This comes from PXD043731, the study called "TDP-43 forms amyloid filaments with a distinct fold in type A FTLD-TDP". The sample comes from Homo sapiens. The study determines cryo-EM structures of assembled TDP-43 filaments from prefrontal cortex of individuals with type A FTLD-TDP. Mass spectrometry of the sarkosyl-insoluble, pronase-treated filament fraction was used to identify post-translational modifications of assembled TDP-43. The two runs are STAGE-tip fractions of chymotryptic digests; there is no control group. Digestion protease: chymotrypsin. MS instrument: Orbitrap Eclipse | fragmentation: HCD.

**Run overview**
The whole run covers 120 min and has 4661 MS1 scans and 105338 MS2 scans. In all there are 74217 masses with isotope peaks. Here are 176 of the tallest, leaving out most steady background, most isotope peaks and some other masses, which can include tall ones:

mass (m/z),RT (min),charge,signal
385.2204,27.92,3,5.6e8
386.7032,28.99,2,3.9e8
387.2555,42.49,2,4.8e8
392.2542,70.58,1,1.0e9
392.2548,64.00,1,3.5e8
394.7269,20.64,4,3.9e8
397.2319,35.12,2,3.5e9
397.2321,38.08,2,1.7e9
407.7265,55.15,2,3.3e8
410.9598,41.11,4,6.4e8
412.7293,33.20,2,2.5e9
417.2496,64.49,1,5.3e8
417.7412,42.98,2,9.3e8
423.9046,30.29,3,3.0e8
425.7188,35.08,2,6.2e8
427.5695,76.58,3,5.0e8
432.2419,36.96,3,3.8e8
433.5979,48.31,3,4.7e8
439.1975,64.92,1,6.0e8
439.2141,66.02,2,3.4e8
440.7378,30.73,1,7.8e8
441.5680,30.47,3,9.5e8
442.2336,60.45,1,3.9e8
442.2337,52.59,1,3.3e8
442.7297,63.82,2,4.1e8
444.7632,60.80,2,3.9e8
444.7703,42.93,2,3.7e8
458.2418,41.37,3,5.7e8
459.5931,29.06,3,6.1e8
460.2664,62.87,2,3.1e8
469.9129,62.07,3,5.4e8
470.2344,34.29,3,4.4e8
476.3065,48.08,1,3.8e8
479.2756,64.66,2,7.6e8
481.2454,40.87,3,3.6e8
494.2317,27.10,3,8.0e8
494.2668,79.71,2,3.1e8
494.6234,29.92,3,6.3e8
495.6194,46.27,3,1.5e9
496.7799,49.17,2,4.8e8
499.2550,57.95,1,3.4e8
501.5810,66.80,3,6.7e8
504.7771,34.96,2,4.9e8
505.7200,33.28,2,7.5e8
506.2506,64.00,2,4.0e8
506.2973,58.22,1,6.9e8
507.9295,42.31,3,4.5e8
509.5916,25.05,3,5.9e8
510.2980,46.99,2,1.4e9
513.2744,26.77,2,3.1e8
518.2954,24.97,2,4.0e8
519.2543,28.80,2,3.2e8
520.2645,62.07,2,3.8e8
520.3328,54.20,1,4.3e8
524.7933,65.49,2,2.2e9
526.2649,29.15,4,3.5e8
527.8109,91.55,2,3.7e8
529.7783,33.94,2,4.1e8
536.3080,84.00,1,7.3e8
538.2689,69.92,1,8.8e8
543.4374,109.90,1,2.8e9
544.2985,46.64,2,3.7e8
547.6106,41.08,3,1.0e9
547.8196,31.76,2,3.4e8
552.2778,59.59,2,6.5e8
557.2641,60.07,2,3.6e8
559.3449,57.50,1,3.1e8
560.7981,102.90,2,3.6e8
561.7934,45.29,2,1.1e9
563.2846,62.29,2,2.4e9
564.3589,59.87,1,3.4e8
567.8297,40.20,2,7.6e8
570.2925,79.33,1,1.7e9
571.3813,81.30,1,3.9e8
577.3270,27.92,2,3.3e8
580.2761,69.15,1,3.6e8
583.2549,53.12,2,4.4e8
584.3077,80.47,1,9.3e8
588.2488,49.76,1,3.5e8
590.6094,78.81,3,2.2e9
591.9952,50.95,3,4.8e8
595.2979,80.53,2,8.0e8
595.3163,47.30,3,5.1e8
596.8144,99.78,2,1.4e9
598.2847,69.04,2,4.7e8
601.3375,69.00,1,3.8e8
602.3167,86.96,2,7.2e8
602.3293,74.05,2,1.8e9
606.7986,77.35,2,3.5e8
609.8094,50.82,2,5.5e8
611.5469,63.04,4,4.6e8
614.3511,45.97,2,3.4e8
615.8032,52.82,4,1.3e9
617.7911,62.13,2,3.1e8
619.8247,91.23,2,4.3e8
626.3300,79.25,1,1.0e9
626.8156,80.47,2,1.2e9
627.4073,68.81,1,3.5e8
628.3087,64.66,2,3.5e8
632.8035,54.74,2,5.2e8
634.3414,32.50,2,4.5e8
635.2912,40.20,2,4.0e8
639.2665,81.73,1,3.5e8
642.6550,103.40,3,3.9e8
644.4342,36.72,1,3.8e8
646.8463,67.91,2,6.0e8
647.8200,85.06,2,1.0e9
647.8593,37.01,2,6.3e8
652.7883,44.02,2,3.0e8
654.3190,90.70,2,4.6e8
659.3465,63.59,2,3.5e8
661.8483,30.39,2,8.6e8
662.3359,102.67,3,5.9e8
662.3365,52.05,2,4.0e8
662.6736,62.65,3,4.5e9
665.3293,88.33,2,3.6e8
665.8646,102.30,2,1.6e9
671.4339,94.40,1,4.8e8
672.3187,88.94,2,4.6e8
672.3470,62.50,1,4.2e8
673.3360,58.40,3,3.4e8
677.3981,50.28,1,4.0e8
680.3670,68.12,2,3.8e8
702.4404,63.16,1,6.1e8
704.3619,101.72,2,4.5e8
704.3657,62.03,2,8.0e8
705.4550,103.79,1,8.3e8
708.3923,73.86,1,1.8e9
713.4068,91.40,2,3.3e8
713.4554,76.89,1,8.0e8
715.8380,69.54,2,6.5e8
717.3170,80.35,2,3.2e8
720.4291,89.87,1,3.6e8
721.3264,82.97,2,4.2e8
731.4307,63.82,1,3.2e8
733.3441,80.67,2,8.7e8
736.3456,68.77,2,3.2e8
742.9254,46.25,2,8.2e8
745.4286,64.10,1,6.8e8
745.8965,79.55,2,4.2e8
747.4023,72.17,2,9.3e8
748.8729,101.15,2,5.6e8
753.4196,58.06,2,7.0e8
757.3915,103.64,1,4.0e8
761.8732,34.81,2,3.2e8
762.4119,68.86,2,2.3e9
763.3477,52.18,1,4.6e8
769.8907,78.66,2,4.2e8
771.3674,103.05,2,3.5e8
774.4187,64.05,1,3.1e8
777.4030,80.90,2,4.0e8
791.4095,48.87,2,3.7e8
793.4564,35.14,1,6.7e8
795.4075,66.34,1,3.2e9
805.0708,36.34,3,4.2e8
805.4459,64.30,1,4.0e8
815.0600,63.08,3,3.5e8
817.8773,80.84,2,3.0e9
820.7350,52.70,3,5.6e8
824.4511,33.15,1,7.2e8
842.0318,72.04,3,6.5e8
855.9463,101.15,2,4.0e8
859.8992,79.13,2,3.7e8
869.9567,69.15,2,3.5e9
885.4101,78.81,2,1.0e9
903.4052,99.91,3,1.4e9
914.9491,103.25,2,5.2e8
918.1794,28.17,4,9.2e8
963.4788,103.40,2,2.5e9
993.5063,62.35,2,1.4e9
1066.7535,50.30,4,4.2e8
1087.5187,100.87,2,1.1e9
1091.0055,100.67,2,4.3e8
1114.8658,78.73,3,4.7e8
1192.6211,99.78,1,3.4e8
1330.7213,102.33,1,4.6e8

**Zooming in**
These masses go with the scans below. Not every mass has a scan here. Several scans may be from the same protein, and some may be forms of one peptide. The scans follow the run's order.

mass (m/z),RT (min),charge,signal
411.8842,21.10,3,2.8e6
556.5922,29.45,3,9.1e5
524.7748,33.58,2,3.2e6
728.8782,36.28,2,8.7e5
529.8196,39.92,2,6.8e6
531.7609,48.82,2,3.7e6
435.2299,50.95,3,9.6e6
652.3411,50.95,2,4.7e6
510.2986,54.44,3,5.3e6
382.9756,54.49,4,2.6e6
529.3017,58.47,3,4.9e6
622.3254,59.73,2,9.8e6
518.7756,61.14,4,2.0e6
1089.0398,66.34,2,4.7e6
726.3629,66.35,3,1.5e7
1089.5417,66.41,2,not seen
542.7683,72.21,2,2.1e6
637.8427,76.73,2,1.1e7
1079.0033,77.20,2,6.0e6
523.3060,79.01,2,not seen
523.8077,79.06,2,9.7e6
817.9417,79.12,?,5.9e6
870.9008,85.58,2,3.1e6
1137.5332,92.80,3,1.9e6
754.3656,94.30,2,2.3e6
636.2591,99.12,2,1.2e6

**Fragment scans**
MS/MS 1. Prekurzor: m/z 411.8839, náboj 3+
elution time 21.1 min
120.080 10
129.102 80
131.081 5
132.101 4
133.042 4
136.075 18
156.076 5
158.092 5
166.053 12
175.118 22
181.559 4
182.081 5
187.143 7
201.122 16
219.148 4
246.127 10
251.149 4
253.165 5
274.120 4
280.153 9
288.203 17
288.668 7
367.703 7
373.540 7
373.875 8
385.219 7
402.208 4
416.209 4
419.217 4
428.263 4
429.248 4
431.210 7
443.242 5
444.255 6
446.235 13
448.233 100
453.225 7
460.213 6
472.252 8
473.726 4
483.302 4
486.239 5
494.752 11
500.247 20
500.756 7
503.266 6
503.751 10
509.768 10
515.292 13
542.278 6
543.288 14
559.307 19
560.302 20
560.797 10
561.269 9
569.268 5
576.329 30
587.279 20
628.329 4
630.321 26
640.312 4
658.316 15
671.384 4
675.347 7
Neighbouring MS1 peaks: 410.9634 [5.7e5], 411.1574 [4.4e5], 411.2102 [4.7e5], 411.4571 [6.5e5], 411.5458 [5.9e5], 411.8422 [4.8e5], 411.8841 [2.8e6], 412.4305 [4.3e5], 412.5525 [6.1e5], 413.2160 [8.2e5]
Peptide call: DIRDSAKC[Carbamidomethyl]IR [99%]
Source protein: Kinesin-like protein KIF21A (KIF21A, Q7Z4S6) (or a close relative)
Peaks accounted for: {"175.118": "y_1", "288.203": "y_2", "448.233": "y_3", "576.329": "y_4", "288.668": "y_4++", "367.703": "y_6++", "503.266": "y_8++", "373.540": "y_9+++", "385.219": "b_3", "500.247": "b_4", "587.279": "b_5", "658.316": "b_6", "473.726": "b_8++", "158.092": "y_1-NH3", "431.210": "y_3-NH3", "559.307": "y_4-NH3", "280.153": "y_4-NH3++", "416.209": "y_7-H2O++", "494.752": "y_8-NH3++", "569.268": "b_5-H2O", "201.122": "a_2", "472.252": "a_4", "630.321": "a_6", "246.127": "int C[Carbamidomethyl]I-CO", "274.120": "int C[Carbamidomethyl]I", "133.042": "imm. C(cam)", "373.875": "y_9+++ isotope"}

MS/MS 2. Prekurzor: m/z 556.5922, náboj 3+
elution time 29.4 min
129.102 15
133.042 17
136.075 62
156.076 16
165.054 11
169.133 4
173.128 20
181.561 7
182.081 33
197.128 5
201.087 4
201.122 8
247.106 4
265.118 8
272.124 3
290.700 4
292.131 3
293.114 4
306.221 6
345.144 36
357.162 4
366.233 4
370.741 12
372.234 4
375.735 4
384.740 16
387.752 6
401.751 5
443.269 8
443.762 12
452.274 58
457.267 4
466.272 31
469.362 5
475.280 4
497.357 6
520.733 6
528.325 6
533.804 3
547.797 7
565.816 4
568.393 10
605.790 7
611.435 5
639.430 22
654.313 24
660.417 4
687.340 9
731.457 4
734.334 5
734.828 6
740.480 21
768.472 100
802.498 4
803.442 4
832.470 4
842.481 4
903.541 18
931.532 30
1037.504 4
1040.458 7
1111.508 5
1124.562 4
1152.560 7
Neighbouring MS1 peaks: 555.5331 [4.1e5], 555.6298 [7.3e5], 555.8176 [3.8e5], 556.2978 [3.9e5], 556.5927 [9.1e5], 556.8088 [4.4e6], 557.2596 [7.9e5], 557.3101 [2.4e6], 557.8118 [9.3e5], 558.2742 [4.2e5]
Peptide call: SLC[Carbamidomethyl]PVAPRPEGTC[Carbamidomethyl]SH [90%]
Source protein: Scavenger receptor cysteine-rich type 1 protein M130 (CD163, Q86VB7)
Peaks accounted for: {"156.076": "y_1", "1040.458": "y_9", "520.733": "y_9++", "1111.508": "y_10", "605.790": "y_11++", "654.313": "y_12++", "734.334": "y_13++", "201.122": "b_2", "173.128": "a_2", "133.042": "imm. C(cam)"}

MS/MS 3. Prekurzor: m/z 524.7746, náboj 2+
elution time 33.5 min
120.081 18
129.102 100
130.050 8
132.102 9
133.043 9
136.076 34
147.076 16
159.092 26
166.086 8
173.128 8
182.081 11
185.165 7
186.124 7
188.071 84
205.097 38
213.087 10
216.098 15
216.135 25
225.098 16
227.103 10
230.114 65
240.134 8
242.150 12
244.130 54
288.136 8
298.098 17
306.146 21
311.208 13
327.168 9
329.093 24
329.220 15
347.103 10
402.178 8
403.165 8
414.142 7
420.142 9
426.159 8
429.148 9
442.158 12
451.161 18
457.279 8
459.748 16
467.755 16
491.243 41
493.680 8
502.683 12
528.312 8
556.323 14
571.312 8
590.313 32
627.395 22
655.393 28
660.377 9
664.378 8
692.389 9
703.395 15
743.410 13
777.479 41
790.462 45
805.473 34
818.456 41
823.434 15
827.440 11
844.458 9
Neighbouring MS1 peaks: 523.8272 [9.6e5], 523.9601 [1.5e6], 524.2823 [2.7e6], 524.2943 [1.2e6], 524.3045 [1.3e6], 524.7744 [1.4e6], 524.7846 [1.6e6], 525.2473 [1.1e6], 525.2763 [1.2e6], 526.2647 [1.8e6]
Peptide call: SKIQATNTW [99%]
Source protein: Scavenger receptor cysteine-rich type 1 protein M130 (CD163, Q86VB7)
Peaks accounted for: {"205.097": "y_1", "306.146": "y_2", "216.135": "b_2", "329.220": "b_3", "457.279": "b_4", "528.312": "b_5", "743.410": "b_7", "844.458": "b_8", "288.136": "y_2-H2O", "402.178": "y_3-H2O", "403.165": "y_3-NH3", "311.208": "b_3-H2O", "827.440": "b_8-NH3", "159.092": "imm. W"}

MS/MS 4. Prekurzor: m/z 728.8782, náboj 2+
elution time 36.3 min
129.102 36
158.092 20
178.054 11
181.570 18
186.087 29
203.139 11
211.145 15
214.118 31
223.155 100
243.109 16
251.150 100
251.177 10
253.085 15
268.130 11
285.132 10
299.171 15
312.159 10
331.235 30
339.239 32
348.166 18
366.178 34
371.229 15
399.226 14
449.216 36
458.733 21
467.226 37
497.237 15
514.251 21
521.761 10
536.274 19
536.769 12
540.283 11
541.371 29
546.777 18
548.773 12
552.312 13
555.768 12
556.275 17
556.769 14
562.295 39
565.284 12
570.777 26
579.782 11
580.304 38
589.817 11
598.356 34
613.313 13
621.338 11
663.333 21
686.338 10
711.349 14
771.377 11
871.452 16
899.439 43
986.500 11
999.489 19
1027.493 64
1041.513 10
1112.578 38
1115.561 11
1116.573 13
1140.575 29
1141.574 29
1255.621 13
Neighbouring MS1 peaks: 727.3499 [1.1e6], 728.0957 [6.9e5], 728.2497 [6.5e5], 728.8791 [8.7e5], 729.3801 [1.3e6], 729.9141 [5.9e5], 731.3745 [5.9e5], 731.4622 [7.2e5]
Peptide call: VNQDRASQQINAL [99%]
Source protein: Kinesin-like protein KIF21A (KIF21A, Q7Z4S6)
Peaks accounted for: {"203.139": "y_2", "214.118": "b_2", "613.313": "b_5", "771.377": "b_7", "899.439": "b_8", "1027.493": "b_9", "514.251": "b_9++", "1140.575": "b_10", "663.333": "b_12++", "299.171": "y_3-H2O", "1112.578": "a_10", "1141.574": "b_10 isotope"}

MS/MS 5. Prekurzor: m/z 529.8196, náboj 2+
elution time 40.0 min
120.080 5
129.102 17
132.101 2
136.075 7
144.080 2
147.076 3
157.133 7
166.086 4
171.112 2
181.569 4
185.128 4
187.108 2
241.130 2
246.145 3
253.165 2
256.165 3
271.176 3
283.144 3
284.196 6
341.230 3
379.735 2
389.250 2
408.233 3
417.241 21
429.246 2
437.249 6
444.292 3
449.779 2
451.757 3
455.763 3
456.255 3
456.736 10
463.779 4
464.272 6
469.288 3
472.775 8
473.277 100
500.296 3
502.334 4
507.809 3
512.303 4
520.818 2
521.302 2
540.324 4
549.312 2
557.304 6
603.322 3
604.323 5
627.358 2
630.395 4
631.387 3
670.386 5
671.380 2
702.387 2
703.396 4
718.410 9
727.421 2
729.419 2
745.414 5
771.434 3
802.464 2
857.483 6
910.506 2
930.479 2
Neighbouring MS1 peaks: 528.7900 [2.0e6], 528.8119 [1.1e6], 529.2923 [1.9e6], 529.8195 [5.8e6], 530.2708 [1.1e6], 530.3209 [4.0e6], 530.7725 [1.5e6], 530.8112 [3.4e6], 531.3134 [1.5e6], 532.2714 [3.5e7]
Peptide call: ALRSEITRL [99%]
Source protein: Kinesin-like protein KIF21A (KIF21A, Q7Z4S6)
Peaks accounted for: {"132.101": "y_1", "389.250": "y_3", "502.334": "y_4", "718.410": "y_6", "185.128": "b_2", "341.230": "b_3", "557.304": "b_5", "670.386": "b_6", "771.434": "b_7", "464.272": "b_8++", "271.176": "y_2-NH3", "857.483": "y_7-NH3", "429.246": "y_7-NH3++", "910.506": "b_8-NH3", "455.763": "b_8-NH3++", "157.133": "a_2", "520.818": "precursor-H2O++", "521.302": "precursor-NH3++"}

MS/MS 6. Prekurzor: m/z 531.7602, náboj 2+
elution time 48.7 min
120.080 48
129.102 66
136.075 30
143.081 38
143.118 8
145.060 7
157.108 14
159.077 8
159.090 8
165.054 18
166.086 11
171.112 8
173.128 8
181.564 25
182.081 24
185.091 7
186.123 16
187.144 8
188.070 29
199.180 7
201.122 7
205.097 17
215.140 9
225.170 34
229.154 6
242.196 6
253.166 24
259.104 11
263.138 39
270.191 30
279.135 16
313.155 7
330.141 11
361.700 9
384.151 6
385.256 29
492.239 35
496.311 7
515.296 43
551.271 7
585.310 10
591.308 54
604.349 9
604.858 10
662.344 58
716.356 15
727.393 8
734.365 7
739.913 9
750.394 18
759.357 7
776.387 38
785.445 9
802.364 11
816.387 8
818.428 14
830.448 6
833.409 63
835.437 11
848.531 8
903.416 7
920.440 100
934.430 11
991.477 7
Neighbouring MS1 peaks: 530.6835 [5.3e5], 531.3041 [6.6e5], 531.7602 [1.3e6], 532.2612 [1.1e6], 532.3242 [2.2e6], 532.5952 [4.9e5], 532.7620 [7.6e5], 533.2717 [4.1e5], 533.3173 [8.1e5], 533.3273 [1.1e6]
Peptide call: AASGNAVRMW [99%]
Source protein: Kinesin-like protein KIF21A (KIF21A, Q7Z4S6)
Peaks accounted for: {"205.097": "y_1", "492.239": "y_3", "591.308": "y_4", "662.344": "y_5", "776.387": "y_6", "833.409": "y_7", "920.440": "y_8", "991.477": "y_9", "143.081": "b_2", "759.357": "y_6-NH3", "816.387": "y_7-NH3", "903.416": "y_8-NH3", "384.151": "b_5-NH3", "259.104": "int SGN", "330.141": "int ASGN", "159.090": "imm. W"}

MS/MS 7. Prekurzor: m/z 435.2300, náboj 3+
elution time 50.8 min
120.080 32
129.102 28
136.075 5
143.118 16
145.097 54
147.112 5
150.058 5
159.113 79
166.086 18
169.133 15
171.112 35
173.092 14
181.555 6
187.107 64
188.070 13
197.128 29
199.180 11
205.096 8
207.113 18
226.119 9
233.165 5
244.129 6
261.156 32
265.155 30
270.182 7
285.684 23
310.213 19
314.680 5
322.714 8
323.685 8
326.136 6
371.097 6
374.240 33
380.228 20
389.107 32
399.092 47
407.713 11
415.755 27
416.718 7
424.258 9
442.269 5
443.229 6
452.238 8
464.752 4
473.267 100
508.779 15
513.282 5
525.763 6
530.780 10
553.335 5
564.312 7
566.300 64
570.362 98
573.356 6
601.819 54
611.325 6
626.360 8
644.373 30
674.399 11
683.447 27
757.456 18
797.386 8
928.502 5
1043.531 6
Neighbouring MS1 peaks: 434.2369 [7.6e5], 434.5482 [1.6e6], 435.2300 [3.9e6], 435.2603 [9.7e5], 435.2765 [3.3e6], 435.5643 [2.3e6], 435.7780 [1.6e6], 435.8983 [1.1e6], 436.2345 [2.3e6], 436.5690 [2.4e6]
Peptide call: TAADDRTVRIW [99%]
Source protein: Kinesin-like protein KIF21A (KIF21A, Q7Z4S6)
Peaks accounted for: {"205.096": "y_1", "573.356": "y_4", "674.399": "y_5", "415.755": "y_6++", "473.267": "y_7++", "530.780": "y_8++", "566.300": "y_9++", "601.819": "y_10++", "173.092": "b_2", "244.129": "b_3", "928.502": "y_7-NH3", "464.752": "y_7-NH3++", "1043.531": "y_8-NH3", "226.119": "b_3-H2O", "145.097": "a_2"}

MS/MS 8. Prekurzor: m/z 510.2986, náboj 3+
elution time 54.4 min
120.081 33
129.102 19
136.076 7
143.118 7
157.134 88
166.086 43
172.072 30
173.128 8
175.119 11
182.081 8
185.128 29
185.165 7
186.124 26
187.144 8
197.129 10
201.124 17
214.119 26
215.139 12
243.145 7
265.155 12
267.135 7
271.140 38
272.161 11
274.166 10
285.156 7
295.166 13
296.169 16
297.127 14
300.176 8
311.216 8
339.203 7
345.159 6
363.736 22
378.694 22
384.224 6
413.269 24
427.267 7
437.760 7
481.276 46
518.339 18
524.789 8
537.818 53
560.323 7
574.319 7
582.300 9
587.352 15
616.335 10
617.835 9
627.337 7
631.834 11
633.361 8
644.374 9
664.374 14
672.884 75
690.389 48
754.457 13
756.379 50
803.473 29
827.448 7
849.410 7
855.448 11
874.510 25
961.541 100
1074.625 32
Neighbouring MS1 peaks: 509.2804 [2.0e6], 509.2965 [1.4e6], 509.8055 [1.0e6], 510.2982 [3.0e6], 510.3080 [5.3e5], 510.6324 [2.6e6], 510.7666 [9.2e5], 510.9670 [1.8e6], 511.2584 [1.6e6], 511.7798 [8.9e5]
Peptide call: ALGNVISALGDKSKR [99%]
Source protein: Kinesin-like protein KIF21A (KIF21A, Q7Z4S6)
Peaks accounted for: {"175.119": "y_1", "518.339": "y_4", "633.361": "y_5", "690.389": "y_6", "803.473": "y_7", "874.510": "y_8", "437.760": "y_8++", "961.541": "y_9", "481.276": "y_9++", "1074.625": "y_10", "537.818": "y_10++", "587.352": "y_11++", "644.374": "y_12++", "672.884": "y_13++", "185.128": "b_2", "616.335": "y_5-NH3", "664.374": "y_13-NH3++", "157.134": "a_2", "172.072": "int GN", "173.128": "int IS-CO", "186.124": "int NV-CO", "201.124": "int IS", "214.119": "int NV", "271.140": "int GNV", "272.161": "int ISA", "285.156": "int LGN", "384.224": "int LGNV"}

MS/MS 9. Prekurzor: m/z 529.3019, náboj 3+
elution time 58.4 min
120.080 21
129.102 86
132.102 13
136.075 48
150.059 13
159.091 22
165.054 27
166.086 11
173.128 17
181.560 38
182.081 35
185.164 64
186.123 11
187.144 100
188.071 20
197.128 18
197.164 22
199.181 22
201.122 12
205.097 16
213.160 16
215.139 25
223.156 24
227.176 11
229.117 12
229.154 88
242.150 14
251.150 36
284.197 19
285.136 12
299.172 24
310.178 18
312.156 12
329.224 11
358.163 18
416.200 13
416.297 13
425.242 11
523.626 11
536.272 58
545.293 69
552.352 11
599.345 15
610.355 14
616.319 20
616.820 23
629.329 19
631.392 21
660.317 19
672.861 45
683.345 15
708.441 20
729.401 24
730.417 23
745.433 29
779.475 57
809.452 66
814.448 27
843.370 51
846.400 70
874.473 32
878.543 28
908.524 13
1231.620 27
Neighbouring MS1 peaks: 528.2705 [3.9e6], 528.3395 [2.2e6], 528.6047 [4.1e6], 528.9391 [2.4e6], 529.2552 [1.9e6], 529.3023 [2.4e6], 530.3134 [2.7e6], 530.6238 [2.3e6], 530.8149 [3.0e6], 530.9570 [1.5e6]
Peptide call: KLIDELENSQKRL [90%]
Source protein: Kinesin-like protein KIF21A (KIF21A, Q7Z4S6)
Peaks accounted for: {"132.102": "y_1", "416.297": "y_3", "631.392": "y_5", "745.433": "y_6", "874.473": "y_7", "1231.620": "y_10", "616.319": "y_10++", "672.861": "y_11++", "729.401": "y_12++", "599.345": "b_5", "523.626": "precursor-NH3+++", "616.820": "y_10++ isotope"}

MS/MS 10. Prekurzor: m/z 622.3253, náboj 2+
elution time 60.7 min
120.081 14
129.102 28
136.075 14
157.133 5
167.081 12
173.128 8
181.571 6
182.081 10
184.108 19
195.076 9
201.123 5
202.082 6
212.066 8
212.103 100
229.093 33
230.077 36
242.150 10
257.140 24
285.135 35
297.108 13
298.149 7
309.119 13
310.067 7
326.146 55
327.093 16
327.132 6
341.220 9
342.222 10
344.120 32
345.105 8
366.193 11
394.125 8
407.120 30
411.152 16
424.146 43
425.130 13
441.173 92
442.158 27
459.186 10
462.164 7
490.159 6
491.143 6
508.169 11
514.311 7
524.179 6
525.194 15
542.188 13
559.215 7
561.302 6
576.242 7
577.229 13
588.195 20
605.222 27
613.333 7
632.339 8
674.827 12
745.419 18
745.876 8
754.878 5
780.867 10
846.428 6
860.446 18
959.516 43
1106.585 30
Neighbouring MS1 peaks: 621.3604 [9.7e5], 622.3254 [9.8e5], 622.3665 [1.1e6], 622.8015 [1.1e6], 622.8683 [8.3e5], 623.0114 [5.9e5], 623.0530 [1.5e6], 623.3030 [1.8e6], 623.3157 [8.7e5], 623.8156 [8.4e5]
Peptide call: HFVDLAGSERL [99%]
Source protein: Kinesin-like protein KIF21A (KIF21A, Q7Z4S6) (or a close relative)
Peaks accounted for: {"561.302": "y_5", "632.339": "y_6", "745.419": "y_7", "860.446": "y_8", "959.516": "y_9", "1106.585": "y_10", "285.135": "b_2", "366.193": "b_3-H2O", "257.140": "a_2", "120.081": "imm. F"}

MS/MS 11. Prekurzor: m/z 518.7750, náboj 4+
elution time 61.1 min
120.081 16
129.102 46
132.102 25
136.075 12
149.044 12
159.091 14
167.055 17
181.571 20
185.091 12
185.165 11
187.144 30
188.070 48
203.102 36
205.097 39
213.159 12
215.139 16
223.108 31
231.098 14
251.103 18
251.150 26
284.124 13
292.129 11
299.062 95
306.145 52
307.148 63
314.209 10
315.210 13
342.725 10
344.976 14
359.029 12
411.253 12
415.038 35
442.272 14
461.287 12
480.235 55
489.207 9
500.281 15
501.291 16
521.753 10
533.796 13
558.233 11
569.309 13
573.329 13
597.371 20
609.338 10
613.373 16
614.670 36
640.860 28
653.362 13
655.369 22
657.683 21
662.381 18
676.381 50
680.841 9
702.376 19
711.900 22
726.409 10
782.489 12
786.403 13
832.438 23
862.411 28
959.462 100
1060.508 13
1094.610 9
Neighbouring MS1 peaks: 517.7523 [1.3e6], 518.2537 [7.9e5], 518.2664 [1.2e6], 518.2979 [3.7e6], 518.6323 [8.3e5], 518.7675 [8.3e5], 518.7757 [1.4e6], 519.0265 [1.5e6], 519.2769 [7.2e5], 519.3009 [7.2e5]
Peptide call: TEIRLVN[Deamidated]GKTPC[Carbamidomethyl]EGRVEL [95%]
Source protein: Scavenger receptor cysteine-rich type 1 protein M130 (CD163, Q86VB7)
Peaks accounted for: {"132.102": "y_1", "573.329": "y_5", "702.376": "y_6", "862.411": "y_7", "959.462": "y_8", "480.235": "y_8++", "1060.508": "y_9", "680.841": "y_12++", "614.670": "y_16+++", "657.683": "y_17+++", "231.098": "b_2", "500.281": "b_4", "613.373": "b_5", "521.753": "y_9-H2O++", "203.102": "a_2"}

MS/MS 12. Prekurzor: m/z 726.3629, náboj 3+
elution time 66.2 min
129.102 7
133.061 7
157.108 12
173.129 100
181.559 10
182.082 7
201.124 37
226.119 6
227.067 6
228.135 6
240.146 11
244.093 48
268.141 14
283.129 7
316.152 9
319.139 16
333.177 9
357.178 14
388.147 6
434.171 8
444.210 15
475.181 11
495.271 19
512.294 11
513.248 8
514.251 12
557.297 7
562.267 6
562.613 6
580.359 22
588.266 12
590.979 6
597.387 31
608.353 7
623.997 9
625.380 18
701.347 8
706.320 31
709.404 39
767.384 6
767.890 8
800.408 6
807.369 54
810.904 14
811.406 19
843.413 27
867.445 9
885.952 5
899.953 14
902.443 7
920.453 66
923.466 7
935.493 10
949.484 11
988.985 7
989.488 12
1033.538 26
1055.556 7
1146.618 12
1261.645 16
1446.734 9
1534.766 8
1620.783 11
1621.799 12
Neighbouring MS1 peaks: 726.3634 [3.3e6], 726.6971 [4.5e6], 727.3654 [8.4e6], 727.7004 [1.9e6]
Peptide call: TVDQISSGQDLIITGSKDHY [99%]
Source protein: Kinesin-like protein KIF21A (KIF21A, Q7Z4S6)
Peaks accounted for: {"182.082": "y_1", "319.139": "y_2", "434.171": "y_3", "562.267": "y_4", "706.320": "y_6", "807.369": "y_7", "920.453": "y_8", "1033.538": "y_9", "1146.618": "y_10", "1261.645": "y_11", "1446.734": "y_13", "767.384": "y_14++", "1620.783": "y_15", "810.904": "y_15++", "867.445": "y_16++", "988.985": "y_18++", "201.124": "b_2", "316.152": "b_3", "444.210": "b_4", "557.297": "b_5", "902.443": "y_8-H2O", "989.488": "b_19-H2O++", "173.129": "a_2", "244.093": "int DQ", "357.178": "int DQI", "388.147": "int SGQD", "767.890": "y_14++ isotope", "811.406": "y_15++ isotope", "1621.799": "y_15 isotope"}

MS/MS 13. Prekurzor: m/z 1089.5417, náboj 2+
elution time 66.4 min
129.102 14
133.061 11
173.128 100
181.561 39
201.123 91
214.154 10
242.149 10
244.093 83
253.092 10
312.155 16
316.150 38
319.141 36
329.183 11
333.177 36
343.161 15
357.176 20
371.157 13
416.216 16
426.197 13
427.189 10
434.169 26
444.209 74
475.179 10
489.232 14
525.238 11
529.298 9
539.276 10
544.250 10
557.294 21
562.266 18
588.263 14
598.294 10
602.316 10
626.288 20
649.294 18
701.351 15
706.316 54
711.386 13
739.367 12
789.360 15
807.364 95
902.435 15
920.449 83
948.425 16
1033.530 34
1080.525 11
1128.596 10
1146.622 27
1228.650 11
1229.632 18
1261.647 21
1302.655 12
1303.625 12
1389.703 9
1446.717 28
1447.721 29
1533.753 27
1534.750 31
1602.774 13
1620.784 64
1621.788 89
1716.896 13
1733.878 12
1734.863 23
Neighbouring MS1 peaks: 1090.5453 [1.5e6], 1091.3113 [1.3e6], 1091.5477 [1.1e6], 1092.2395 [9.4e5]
Peptide call: TVDQISSGQDLIITGSKDHY picked at isotope +1 [99%]
Source protein: Kinesin-like protein KIF21A (KIF21A, Q7Z4S6)
Peaks accounted for: {"319.141": "y_2", "434.169": "y_3", "562.266": "y_4", "649.294": "y_5", "706.316": "y_6", "807.364": "y_7", "920.449": "y_8", "1033.530": "y_9", "1146.622": "y_10", "1261.647": "y_11", "1389.703": "y_12", "1446.717": "y_13", "1533.753": "y_14", "1620.784": "y_15", "1733.878": "y_16", "201.123": "b_2", "316.150": "b_3", "444.209": "b_4", "557.294": "b_5", "544.250": "y_4-H2O", "789.360": "y_7-H2O", "902.435": "y_8-H2O", "1128.596": "y_10-H2O", "1602.774": "y_15-H2O", "426.197": "b_4-H2O", "427.189": "b_4-NH3", "539.276": "b_5-H2O", "173.128": "a_2", "416.216": "a_4", "529.298": "a_5", "1080.525": "precursor-NH3++", "214.154": "int QI-CO", "242.149": "int QI", "244.093": "int DQ", "253.092": "int DH", "329.183": "int QIS", "343.161": "int VDQ", "357.176": "int DQI", "1447.721": "y_13 isotope", "1534.750": "y_14 isotope", "1621.788": "y_15 isotope"}

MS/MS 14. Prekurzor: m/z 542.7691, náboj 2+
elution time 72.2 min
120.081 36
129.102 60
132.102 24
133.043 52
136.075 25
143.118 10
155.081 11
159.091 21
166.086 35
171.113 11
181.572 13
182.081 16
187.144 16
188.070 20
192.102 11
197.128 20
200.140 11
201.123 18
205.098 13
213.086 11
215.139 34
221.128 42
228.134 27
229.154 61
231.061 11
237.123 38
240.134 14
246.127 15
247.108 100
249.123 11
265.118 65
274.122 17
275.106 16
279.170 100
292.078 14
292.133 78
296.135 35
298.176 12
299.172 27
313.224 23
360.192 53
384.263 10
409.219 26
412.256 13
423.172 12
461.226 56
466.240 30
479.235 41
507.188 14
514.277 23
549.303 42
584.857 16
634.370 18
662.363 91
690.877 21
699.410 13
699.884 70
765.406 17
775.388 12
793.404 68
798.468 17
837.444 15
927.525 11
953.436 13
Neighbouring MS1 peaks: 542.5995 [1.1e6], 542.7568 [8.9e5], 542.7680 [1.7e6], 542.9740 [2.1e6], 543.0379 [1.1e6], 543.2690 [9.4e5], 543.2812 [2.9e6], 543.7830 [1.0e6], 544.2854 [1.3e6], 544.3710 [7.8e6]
Peptide call: TGHLGPVMC[Carbamidomethyl]L [80%]; TGHIGPVMC[Carbamidomethyl]L [20%]
The sequence fits with Ile and with Leu.
Source protein: Kinesin-like protein KIF21A (KIF21A, Q7Z4S6) (or a close relative)
Peaks accounted for (best match): {"132.102": "y_1", "292.133": "y_2", "423.172": "y_3", "296.135": "b_3", "409.219": "b_4", "466.240": "b_5", "662.363": "b_7", "793.404": "b_8", "953.436": "b_9", "274.122": "y_2-H2O", "775.388": "b_8-H2O", "634.370": "a_7", "765.406": "a_8", "133.043": "imm. C(cam)"}

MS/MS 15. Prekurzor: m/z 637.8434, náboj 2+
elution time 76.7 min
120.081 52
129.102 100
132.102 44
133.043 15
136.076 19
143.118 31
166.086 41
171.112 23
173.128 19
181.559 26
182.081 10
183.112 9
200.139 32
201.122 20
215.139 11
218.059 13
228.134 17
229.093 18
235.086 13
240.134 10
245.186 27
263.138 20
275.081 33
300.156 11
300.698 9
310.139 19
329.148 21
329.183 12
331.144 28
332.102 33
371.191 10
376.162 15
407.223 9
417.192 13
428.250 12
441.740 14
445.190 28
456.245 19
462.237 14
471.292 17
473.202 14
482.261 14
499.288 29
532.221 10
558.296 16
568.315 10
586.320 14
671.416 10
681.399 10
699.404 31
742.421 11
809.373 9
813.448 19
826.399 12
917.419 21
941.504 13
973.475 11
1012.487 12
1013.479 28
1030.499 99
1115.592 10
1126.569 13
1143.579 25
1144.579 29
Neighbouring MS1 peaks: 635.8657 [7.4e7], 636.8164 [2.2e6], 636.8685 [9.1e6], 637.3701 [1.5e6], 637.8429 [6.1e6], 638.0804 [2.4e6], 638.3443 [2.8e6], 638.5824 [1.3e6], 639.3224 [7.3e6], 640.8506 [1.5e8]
Peptide call: AKEGISINC[Carbamidomethyl]GLL [99%]
Source protein: Kinesin-like protein KIF21A (KIF21A, Q7Z4S6) (or a close relative)
Peaks accounted for: {"132.102": "y_1", "245.186": "y_2", "462.237": "y_4", "200.139": "b_2", "329.183": "b_3", "499.288": "b_5", "586.320": "b_6", "699.404": "b_7", "813.448": "b_8", "407.223": "b_8++", "973.475": "b_9", "1030.499": "b_10", "1143.579": "b_11", "183.112": "b_2-NH3", "482.261": "b_5-NH3", "568.315": "b_6-H2O", "681.399": "b_7-H2O", "1012.487": "b_10-H2O", "1013.479": "b_10-NH3", "471.292": "a_5", "1115.592": "a_11", "300.156": "int EGI", "331.144": "int C[Carbamidomethyl]GL", "332.102": "int NC[Carbamidomethyl]G", "428.250": "int KEGI", "133.043": "imm. C(cam)", "1144.579": "b_11 isotope"}

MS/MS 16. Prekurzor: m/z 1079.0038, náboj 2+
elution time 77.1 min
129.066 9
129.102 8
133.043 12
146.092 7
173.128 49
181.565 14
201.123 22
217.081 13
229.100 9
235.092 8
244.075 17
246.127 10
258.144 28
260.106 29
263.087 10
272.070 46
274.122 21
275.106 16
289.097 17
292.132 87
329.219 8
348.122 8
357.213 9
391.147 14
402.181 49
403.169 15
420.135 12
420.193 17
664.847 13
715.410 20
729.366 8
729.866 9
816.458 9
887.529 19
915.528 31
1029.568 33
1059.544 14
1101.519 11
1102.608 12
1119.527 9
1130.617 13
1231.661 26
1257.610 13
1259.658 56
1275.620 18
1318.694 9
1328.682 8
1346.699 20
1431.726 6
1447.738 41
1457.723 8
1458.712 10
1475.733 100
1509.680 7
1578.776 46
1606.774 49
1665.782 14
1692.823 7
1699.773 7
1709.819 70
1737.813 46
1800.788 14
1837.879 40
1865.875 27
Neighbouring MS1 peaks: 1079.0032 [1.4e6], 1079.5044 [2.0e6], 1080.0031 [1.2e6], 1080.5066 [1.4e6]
Peptide call: TVGVTTRTVNTESEMMQC[Carbamidomethyl]L [99%]
Source protein: Kinesin-like protein KIF21A (KIF21A, Q7Z4S6)
Peaks accounted for: {"292.132": "y_2", "420.193": "y_3", "1800.788": "y_15", "201.123": "b_2", "258.144": "b_3", "357.213": "b_4", "715.410": "b_7", "816.458": "b_8", "915.528": "b_9", "1029.568": "b_10", "1130.617": "b_11", "1259.658": "b_12", "1346.699": "b_13", "1475.733": "b_14", "1606.774": "b_15", "1737.813": "b_16", "1865.875": "b_17", "274.122": "y_2-H2O", "402.181": "y_3-H2O", "1328.682": "b_13-H2O", "664.847": "b_13-H2O++", "1457.723": "b_14-H2O", "1458.712": "b_14-NH3", "729.366": "b_14-H2O++", "173.128": "a_2", "329.219": "a_4", "887.529": "a_9", "1231.661": "a_12", "1318.694": "a_13", "1447.738": "a_14", "1578.776": "a_15", "1709.819": "a_16", "1837.879": "a_17", "217.081": "int ES", "235.092": "int MM-CO", "260.106": "int MQ", "263.087": "int MM", "289.097": "int QC[Carbamidomethyl]", "348.122": "int SEM", "391.147": "int MMQ", "420.135": "int MQC[Carbamidomethyl]", "133.043": "imm. C(cam)", "729.866": "b_14-H2O++ isotope"}

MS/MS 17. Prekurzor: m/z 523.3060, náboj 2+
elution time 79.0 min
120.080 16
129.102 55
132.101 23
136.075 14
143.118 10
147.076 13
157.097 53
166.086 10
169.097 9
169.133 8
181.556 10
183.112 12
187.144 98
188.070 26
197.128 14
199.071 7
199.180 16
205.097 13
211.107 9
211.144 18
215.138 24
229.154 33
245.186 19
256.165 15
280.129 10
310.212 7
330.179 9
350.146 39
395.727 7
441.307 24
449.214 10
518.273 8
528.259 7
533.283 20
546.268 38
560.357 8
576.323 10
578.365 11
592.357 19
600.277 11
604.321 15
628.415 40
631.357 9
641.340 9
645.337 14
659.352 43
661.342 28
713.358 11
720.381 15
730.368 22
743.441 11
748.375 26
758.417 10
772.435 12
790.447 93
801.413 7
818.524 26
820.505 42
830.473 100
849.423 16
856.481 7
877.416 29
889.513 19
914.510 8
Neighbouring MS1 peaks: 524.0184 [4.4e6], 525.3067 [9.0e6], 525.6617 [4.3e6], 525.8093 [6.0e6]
Peptide call: GVVPDHPVLL [99%]
Source protein: Kinesin-like protein KIF21A (KIF21A, Q7Z4S6)
Peaks accounted for: {"132.101": "y_1", "245.186": "y_2", "441.307": "y_4", "578.365": "y_5", "790.447": "y_7", "395.727": "y_7++", "889.513": "y_8", "157.097": "b_2", "256.165": "b_3", "914.510": "b_9", "772.435": "y_7-H2O", "129.102": "a_2", "310.212": "int PVL", "350.146": "int PDH", "449.214": "int VPDH", "546.268": "int PDHPV", "659.352": "int PDHPVL"}

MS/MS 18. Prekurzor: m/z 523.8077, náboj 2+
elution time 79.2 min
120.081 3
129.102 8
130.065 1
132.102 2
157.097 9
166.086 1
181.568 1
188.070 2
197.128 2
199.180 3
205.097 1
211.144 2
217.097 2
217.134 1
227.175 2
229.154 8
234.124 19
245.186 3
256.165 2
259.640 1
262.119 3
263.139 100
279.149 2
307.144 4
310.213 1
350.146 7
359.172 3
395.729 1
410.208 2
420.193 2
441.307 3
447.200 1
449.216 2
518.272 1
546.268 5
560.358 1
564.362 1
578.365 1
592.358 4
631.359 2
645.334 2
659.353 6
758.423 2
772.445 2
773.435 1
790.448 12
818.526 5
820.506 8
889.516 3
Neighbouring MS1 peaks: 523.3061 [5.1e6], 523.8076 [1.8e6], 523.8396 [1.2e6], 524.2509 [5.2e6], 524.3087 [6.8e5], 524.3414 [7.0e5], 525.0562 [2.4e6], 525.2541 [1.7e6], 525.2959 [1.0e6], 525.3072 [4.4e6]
Peptide call: GVVPDHPVLL picked at isotope +1 [99%]
Source protein: Kinesin-like protein KIF21A (KIF21A, Q7Z4S6)
Peaks accounted for: {"132.102": "y_1", "245.186": "y_2", "441.307": "y_4", "578.365": "y_5", "790.448": "y_7", "395.729": "y_7++", "889.516": "y_8", "157.097": "b_2", "256.165": "b_3", "227.175": "y_2-H2O", "772.445": "y_7-H2O", "129.102": "a_2"}

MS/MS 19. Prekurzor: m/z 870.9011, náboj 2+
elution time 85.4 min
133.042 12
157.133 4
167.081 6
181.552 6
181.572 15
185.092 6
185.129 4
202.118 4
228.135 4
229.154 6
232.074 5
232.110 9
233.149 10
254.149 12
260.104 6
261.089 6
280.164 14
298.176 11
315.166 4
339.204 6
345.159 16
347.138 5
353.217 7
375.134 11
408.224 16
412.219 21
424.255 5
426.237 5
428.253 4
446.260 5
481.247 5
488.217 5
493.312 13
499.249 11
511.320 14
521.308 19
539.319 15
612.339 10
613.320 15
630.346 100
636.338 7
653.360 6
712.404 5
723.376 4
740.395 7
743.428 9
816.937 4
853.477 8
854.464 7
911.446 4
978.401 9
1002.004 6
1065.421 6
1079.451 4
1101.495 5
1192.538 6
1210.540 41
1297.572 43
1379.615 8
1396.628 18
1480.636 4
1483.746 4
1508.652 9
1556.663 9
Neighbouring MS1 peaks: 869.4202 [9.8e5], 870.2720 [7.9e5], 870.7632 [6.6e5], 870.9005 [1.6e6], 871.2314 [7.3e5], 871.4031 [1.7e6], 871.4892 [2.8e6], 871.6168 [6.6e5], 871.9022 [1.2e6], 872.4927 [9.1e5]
Peptide call: IAC[Carbamidomethyl]VSPSDRDFMETL [99%]
Source protein: Kinesin-like protein KIF21A (KIF21A, Q7Z4S6) (or a close relative)
Peaks accounted for: {"233.149": "y_2", "911.446": "y_7", "1210.540": "y_10", "1297.572": "y_11", "1396.628": "y_12", "1556.663": "y_13", "185.129": "b_2", "345.159": "b_3", "1101.495": "b_10", "1379.615": "b_12", "1508.652": "b_13", "1192.538": "y_10-H2O", "157.133": "a_2", "347.138": "int C[Carbamidomethyl]VS", "133.042": "imm. C(cam)"}

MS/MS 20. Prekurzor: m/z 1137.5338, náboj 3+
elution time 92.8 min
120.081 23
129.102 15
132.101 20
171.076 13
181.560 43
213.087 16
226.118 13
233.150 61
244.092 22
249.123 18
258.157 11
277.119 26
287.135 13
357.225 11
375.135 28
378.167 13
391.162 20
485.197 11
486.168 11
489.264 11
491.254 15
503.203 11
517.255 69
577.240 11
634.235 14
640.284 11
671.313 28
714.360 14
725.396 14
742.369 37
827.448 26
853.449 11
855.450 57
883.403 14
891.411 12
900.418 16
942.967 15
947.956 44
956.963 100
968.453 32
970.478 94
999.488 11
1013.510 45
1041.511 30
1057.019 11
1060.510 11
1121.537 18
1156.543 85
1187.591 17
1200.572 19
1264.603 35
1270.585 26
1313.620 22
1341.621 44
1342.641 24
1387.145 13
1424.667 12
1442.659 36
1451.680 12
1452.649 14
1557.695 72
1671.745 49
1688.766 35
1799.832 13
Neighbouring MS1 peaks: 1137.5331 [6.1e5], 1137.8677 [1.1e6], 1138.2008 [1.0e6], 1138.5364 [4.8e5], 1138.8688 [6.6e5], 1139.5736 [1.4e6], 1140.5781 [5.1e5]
Peptide call: TRVC[Carbamidomethyl]PQIDADNATDNKIISESAQMNEFETL [99%]
Source protein: Kinesin-like protein KIF21A (KIF21A, Q7Z4S6)
Peaks accounted for: {"132.101": "y_1", "233.150": "y_2", "258.157": "b_2", "357.225": "b_3", "517.255": "b_4", "742.369": "b_6", "855.450": "b_7", "970.478": "b_8", "1041.511": "b_9", "1156.543": "b_10", "1270.585": "b_11", "1341.621": "b_12", "671.313": "b_12++", "1442.659": "b_13", "1557.695": "b_14", "1671.745": "b_15", "1799.832": "b_16", "900.418": "b_16++", "956.963": "b_17++", "1013.510": "b_18++", "1057.019": "b_19++", "1121.537": "b_20++", "1200.572": "b_22++", "1264.603": "b_23++", "1387.145": "b_25++", "1451.680": "b_26++", "491.254": "y_4-H2O", "1424.667": "b_13-H2O", "891.411": "b_16-H2O++", "947.956": "b_17-H2O++", "489.264": "a_4", "1313.620": "a_12", "226.118": "int PQ", "244.092": "int NE", "249.123": "int EF-CO", "277.119": "int EF", "287.135": "int NAT", "375.135": "int MNE", "378.167": "int FET", "391.162": "int NEF", "120.081": "imm. F"}

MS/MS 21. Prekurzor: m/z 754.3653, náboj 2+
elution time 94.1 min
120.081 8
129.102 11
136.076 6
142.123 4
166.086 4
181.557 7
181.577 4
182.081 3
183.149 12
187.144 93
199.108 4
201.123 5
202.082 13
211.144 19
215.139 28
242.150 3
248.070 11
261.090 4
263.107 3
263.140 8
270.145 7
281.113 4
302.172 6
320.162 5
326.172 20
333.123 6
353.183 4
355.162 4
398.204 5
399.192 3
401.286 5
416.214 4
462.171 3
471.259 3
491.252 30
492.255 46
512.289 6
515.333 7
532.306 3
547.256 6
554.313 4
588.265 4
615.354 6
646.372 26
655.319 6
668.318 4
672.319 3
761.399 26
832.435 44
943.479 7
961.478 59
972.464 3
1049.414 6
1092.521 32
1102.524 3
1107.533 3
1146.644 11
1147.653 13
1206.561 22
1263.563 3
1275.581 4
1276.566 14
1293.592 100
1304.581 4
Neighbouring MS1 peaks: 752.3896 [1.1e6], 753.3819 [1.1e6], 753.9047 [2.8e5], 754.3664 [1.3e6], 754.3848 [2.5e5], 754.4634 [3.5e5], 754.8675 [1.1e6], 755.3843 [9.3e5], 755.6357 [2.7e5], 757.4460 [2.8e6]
Peptide call: TISNMEADMNRLL [99%]
Source protein: Kinesin-like protein KIF21A (KIF21A, Q7Z4S6)
Peaks accounted for: {"401.286": "y_3", "515.333": "y_4", "646.372": "y_5", "761.399": "y_6", "832.435": "y_7", "961.478": "y_8", "1092.521": "y_9", "1206.561": "y_10", "1293.592": "y_11", "215.139": "b_2", "302.172": "b_3", "416.214": "b_4", "547.256": "b_5", "1275.581": "y_11-H2O", "1276.566": "y_11-NH3", "398.204": "b_4-H2O", "399.192": "b_4-NH3", "187.144": "a_2", "201.123": "int IS", "202.082": "int SN", "261.090": "int ME", "333.123": "int SNM"}

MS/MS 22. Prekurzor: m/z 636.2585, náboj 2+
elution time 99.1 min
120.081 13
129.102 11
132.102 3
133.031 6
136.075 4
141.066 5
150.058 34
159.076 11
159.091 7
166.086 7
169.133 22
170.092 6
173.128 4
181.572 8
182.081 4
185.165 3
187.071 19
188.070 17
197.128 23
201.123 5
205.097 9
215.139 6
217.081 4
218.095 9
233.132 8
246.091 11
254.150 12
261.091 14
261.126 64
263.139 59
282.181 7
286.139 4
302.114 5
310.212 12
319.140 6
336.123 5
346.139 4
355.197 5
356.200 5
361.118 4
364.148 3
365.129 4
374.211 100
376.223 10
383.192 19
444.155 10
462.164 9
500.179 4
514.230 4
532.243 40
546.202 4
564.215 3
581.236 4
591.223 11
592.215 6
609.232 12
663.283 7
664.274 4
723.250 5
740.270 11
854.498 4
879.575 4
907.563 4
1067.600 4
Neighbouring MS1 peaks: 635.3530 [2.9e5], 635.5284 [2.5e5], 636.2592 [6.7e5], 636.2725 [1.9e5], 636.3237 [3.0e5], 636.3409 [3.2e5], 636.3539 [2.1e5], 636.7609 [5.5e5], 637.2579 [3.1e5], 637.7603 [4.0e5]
Peptide call: NMDTFMPVGEM [99%]
Source protein: Kinesin-like protein KIF21A (KIF21A, Q7Z4S6)
Peaks accounted for: {"150.058": "y_1", "336.123": "y_3", "532.243": "y_5", "663.283": "y_6", "246.091": "b_2", "361.118": "b_3", "462.164": "b_4", "609.232": "b_5", "740.270": "b_6", "261.091": "y_2-H2O", "514.230": "y_5-H2O", "444.155": "b_4-H2O", "591.223": "b_5-H2O", "723.250": "b_6-NH3", "218.095": "a_2", "581.236": "a_5", "254.150": "int PVG", "286.139": "int VGE", "346.139": "int DTF-H2O", "364.148": "int DTF", "383.192": "int PVGE", "120.081": "imm. F"}

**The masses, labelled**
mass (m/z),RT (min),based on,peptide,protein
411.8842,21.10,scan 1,DIRDSAKC[Carbamidomethyl]IR,KIF21A (or a close relative)
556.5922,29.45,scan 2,SLC[Carbamidomethyl]PVAPRPEGTC[Carbamidomethyl]SH,CD163
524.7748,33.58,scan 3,SKIQATNTW,CD163
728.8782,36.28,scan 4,VNQDRASQQINAL,KIF21A
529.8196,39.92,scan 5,ALRSEITRL,KIF21A
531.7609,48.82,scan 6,AASGNAVRMW,KIF21A
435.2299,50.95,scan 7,TAADDRTVRIW,KIF21A
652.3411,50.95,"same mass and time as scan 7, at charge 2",TAADDRTVRIW,KIF21A
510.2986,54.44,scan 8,ALGNVISALGDKSKR,KIF21A
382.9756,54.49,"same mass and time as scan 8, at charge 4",ALGNVISALGDKSKR,KIF21A
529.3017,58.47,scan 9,KLIDELENSQKRL,KIF21A
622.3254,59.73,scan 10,HFVDLAGSERL,KIF21A (or a close relative)
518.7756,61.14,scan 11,TEIRLVN[Deamidated]GKTPC[Carbamidomethyl]EGRVEL,CD163
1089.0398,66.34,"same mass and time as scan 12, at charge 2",TVDQISSGQDLIITGSKDHY,KIF21A
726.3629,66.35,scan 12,TVDQISSGQDLIITGSKDHY,KIF21A
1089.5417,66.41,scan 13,TVDQISSGQDLIITGSKDHY picked at isotope +1,KIF21A
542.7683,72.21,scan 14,TGHLGPVMC[Carbamidomethyl]L (I or L uncertain),KIF21A (or a close relative)
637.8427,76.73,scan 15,AKEGISINC[Carbamidomethyl]GLL,KIF21A (or a close relative)
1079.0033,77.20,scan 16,TVGVTTRTVNTESEMMQC[Carbamidomethyl]L,KIF21A
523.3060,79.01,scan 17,GVVPDHPVLL,KIF21A
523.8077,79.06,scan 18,GVVPDHPVLL picked at isotope +1,KIF21A
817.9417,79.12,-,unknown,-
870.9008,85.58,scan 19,IAC[Carbamidomethyl]VSPSDRDFMETL,KIF21A (or a close relative)
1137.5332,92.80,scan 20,TRVC[Carbamidomethyl]PQIDADNATDNKIISESAQMNEFETL,KIF21A
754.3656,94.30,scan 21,TISNMEADMNRLL,KIF21A
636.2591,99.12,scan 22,NMDTFMPVGEM,KIF21A

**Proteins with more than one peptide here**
- Scans 1, 4, 5, 6, 7, 8, 9, 10, 12, 13, 14, 15, 16, 17, 18, 19, 20, 21 and 22: 17 peptides of Kinesin-like protein KIF21A (KIF21A, Q7Z4S6). These scans cover residues 187-205, 237-266, 271-281, 291-317, 345-359, 377-396, 659-671, 939-951, 1414-1423, 1468-1477, 1489-1518, 1591-1600, 1612-1622 and 1641-1651 of its 1674 residues. 5 of the peptides could also come from a close relative.
- Scans 2, 3 and 11: 3 peptides of Scavenger receptor cysteine-rich type 1 protein M130 (CD163, Q86VB7). These scans cover residues 428-436, 555-569 and 581-598 of its 1156 residues.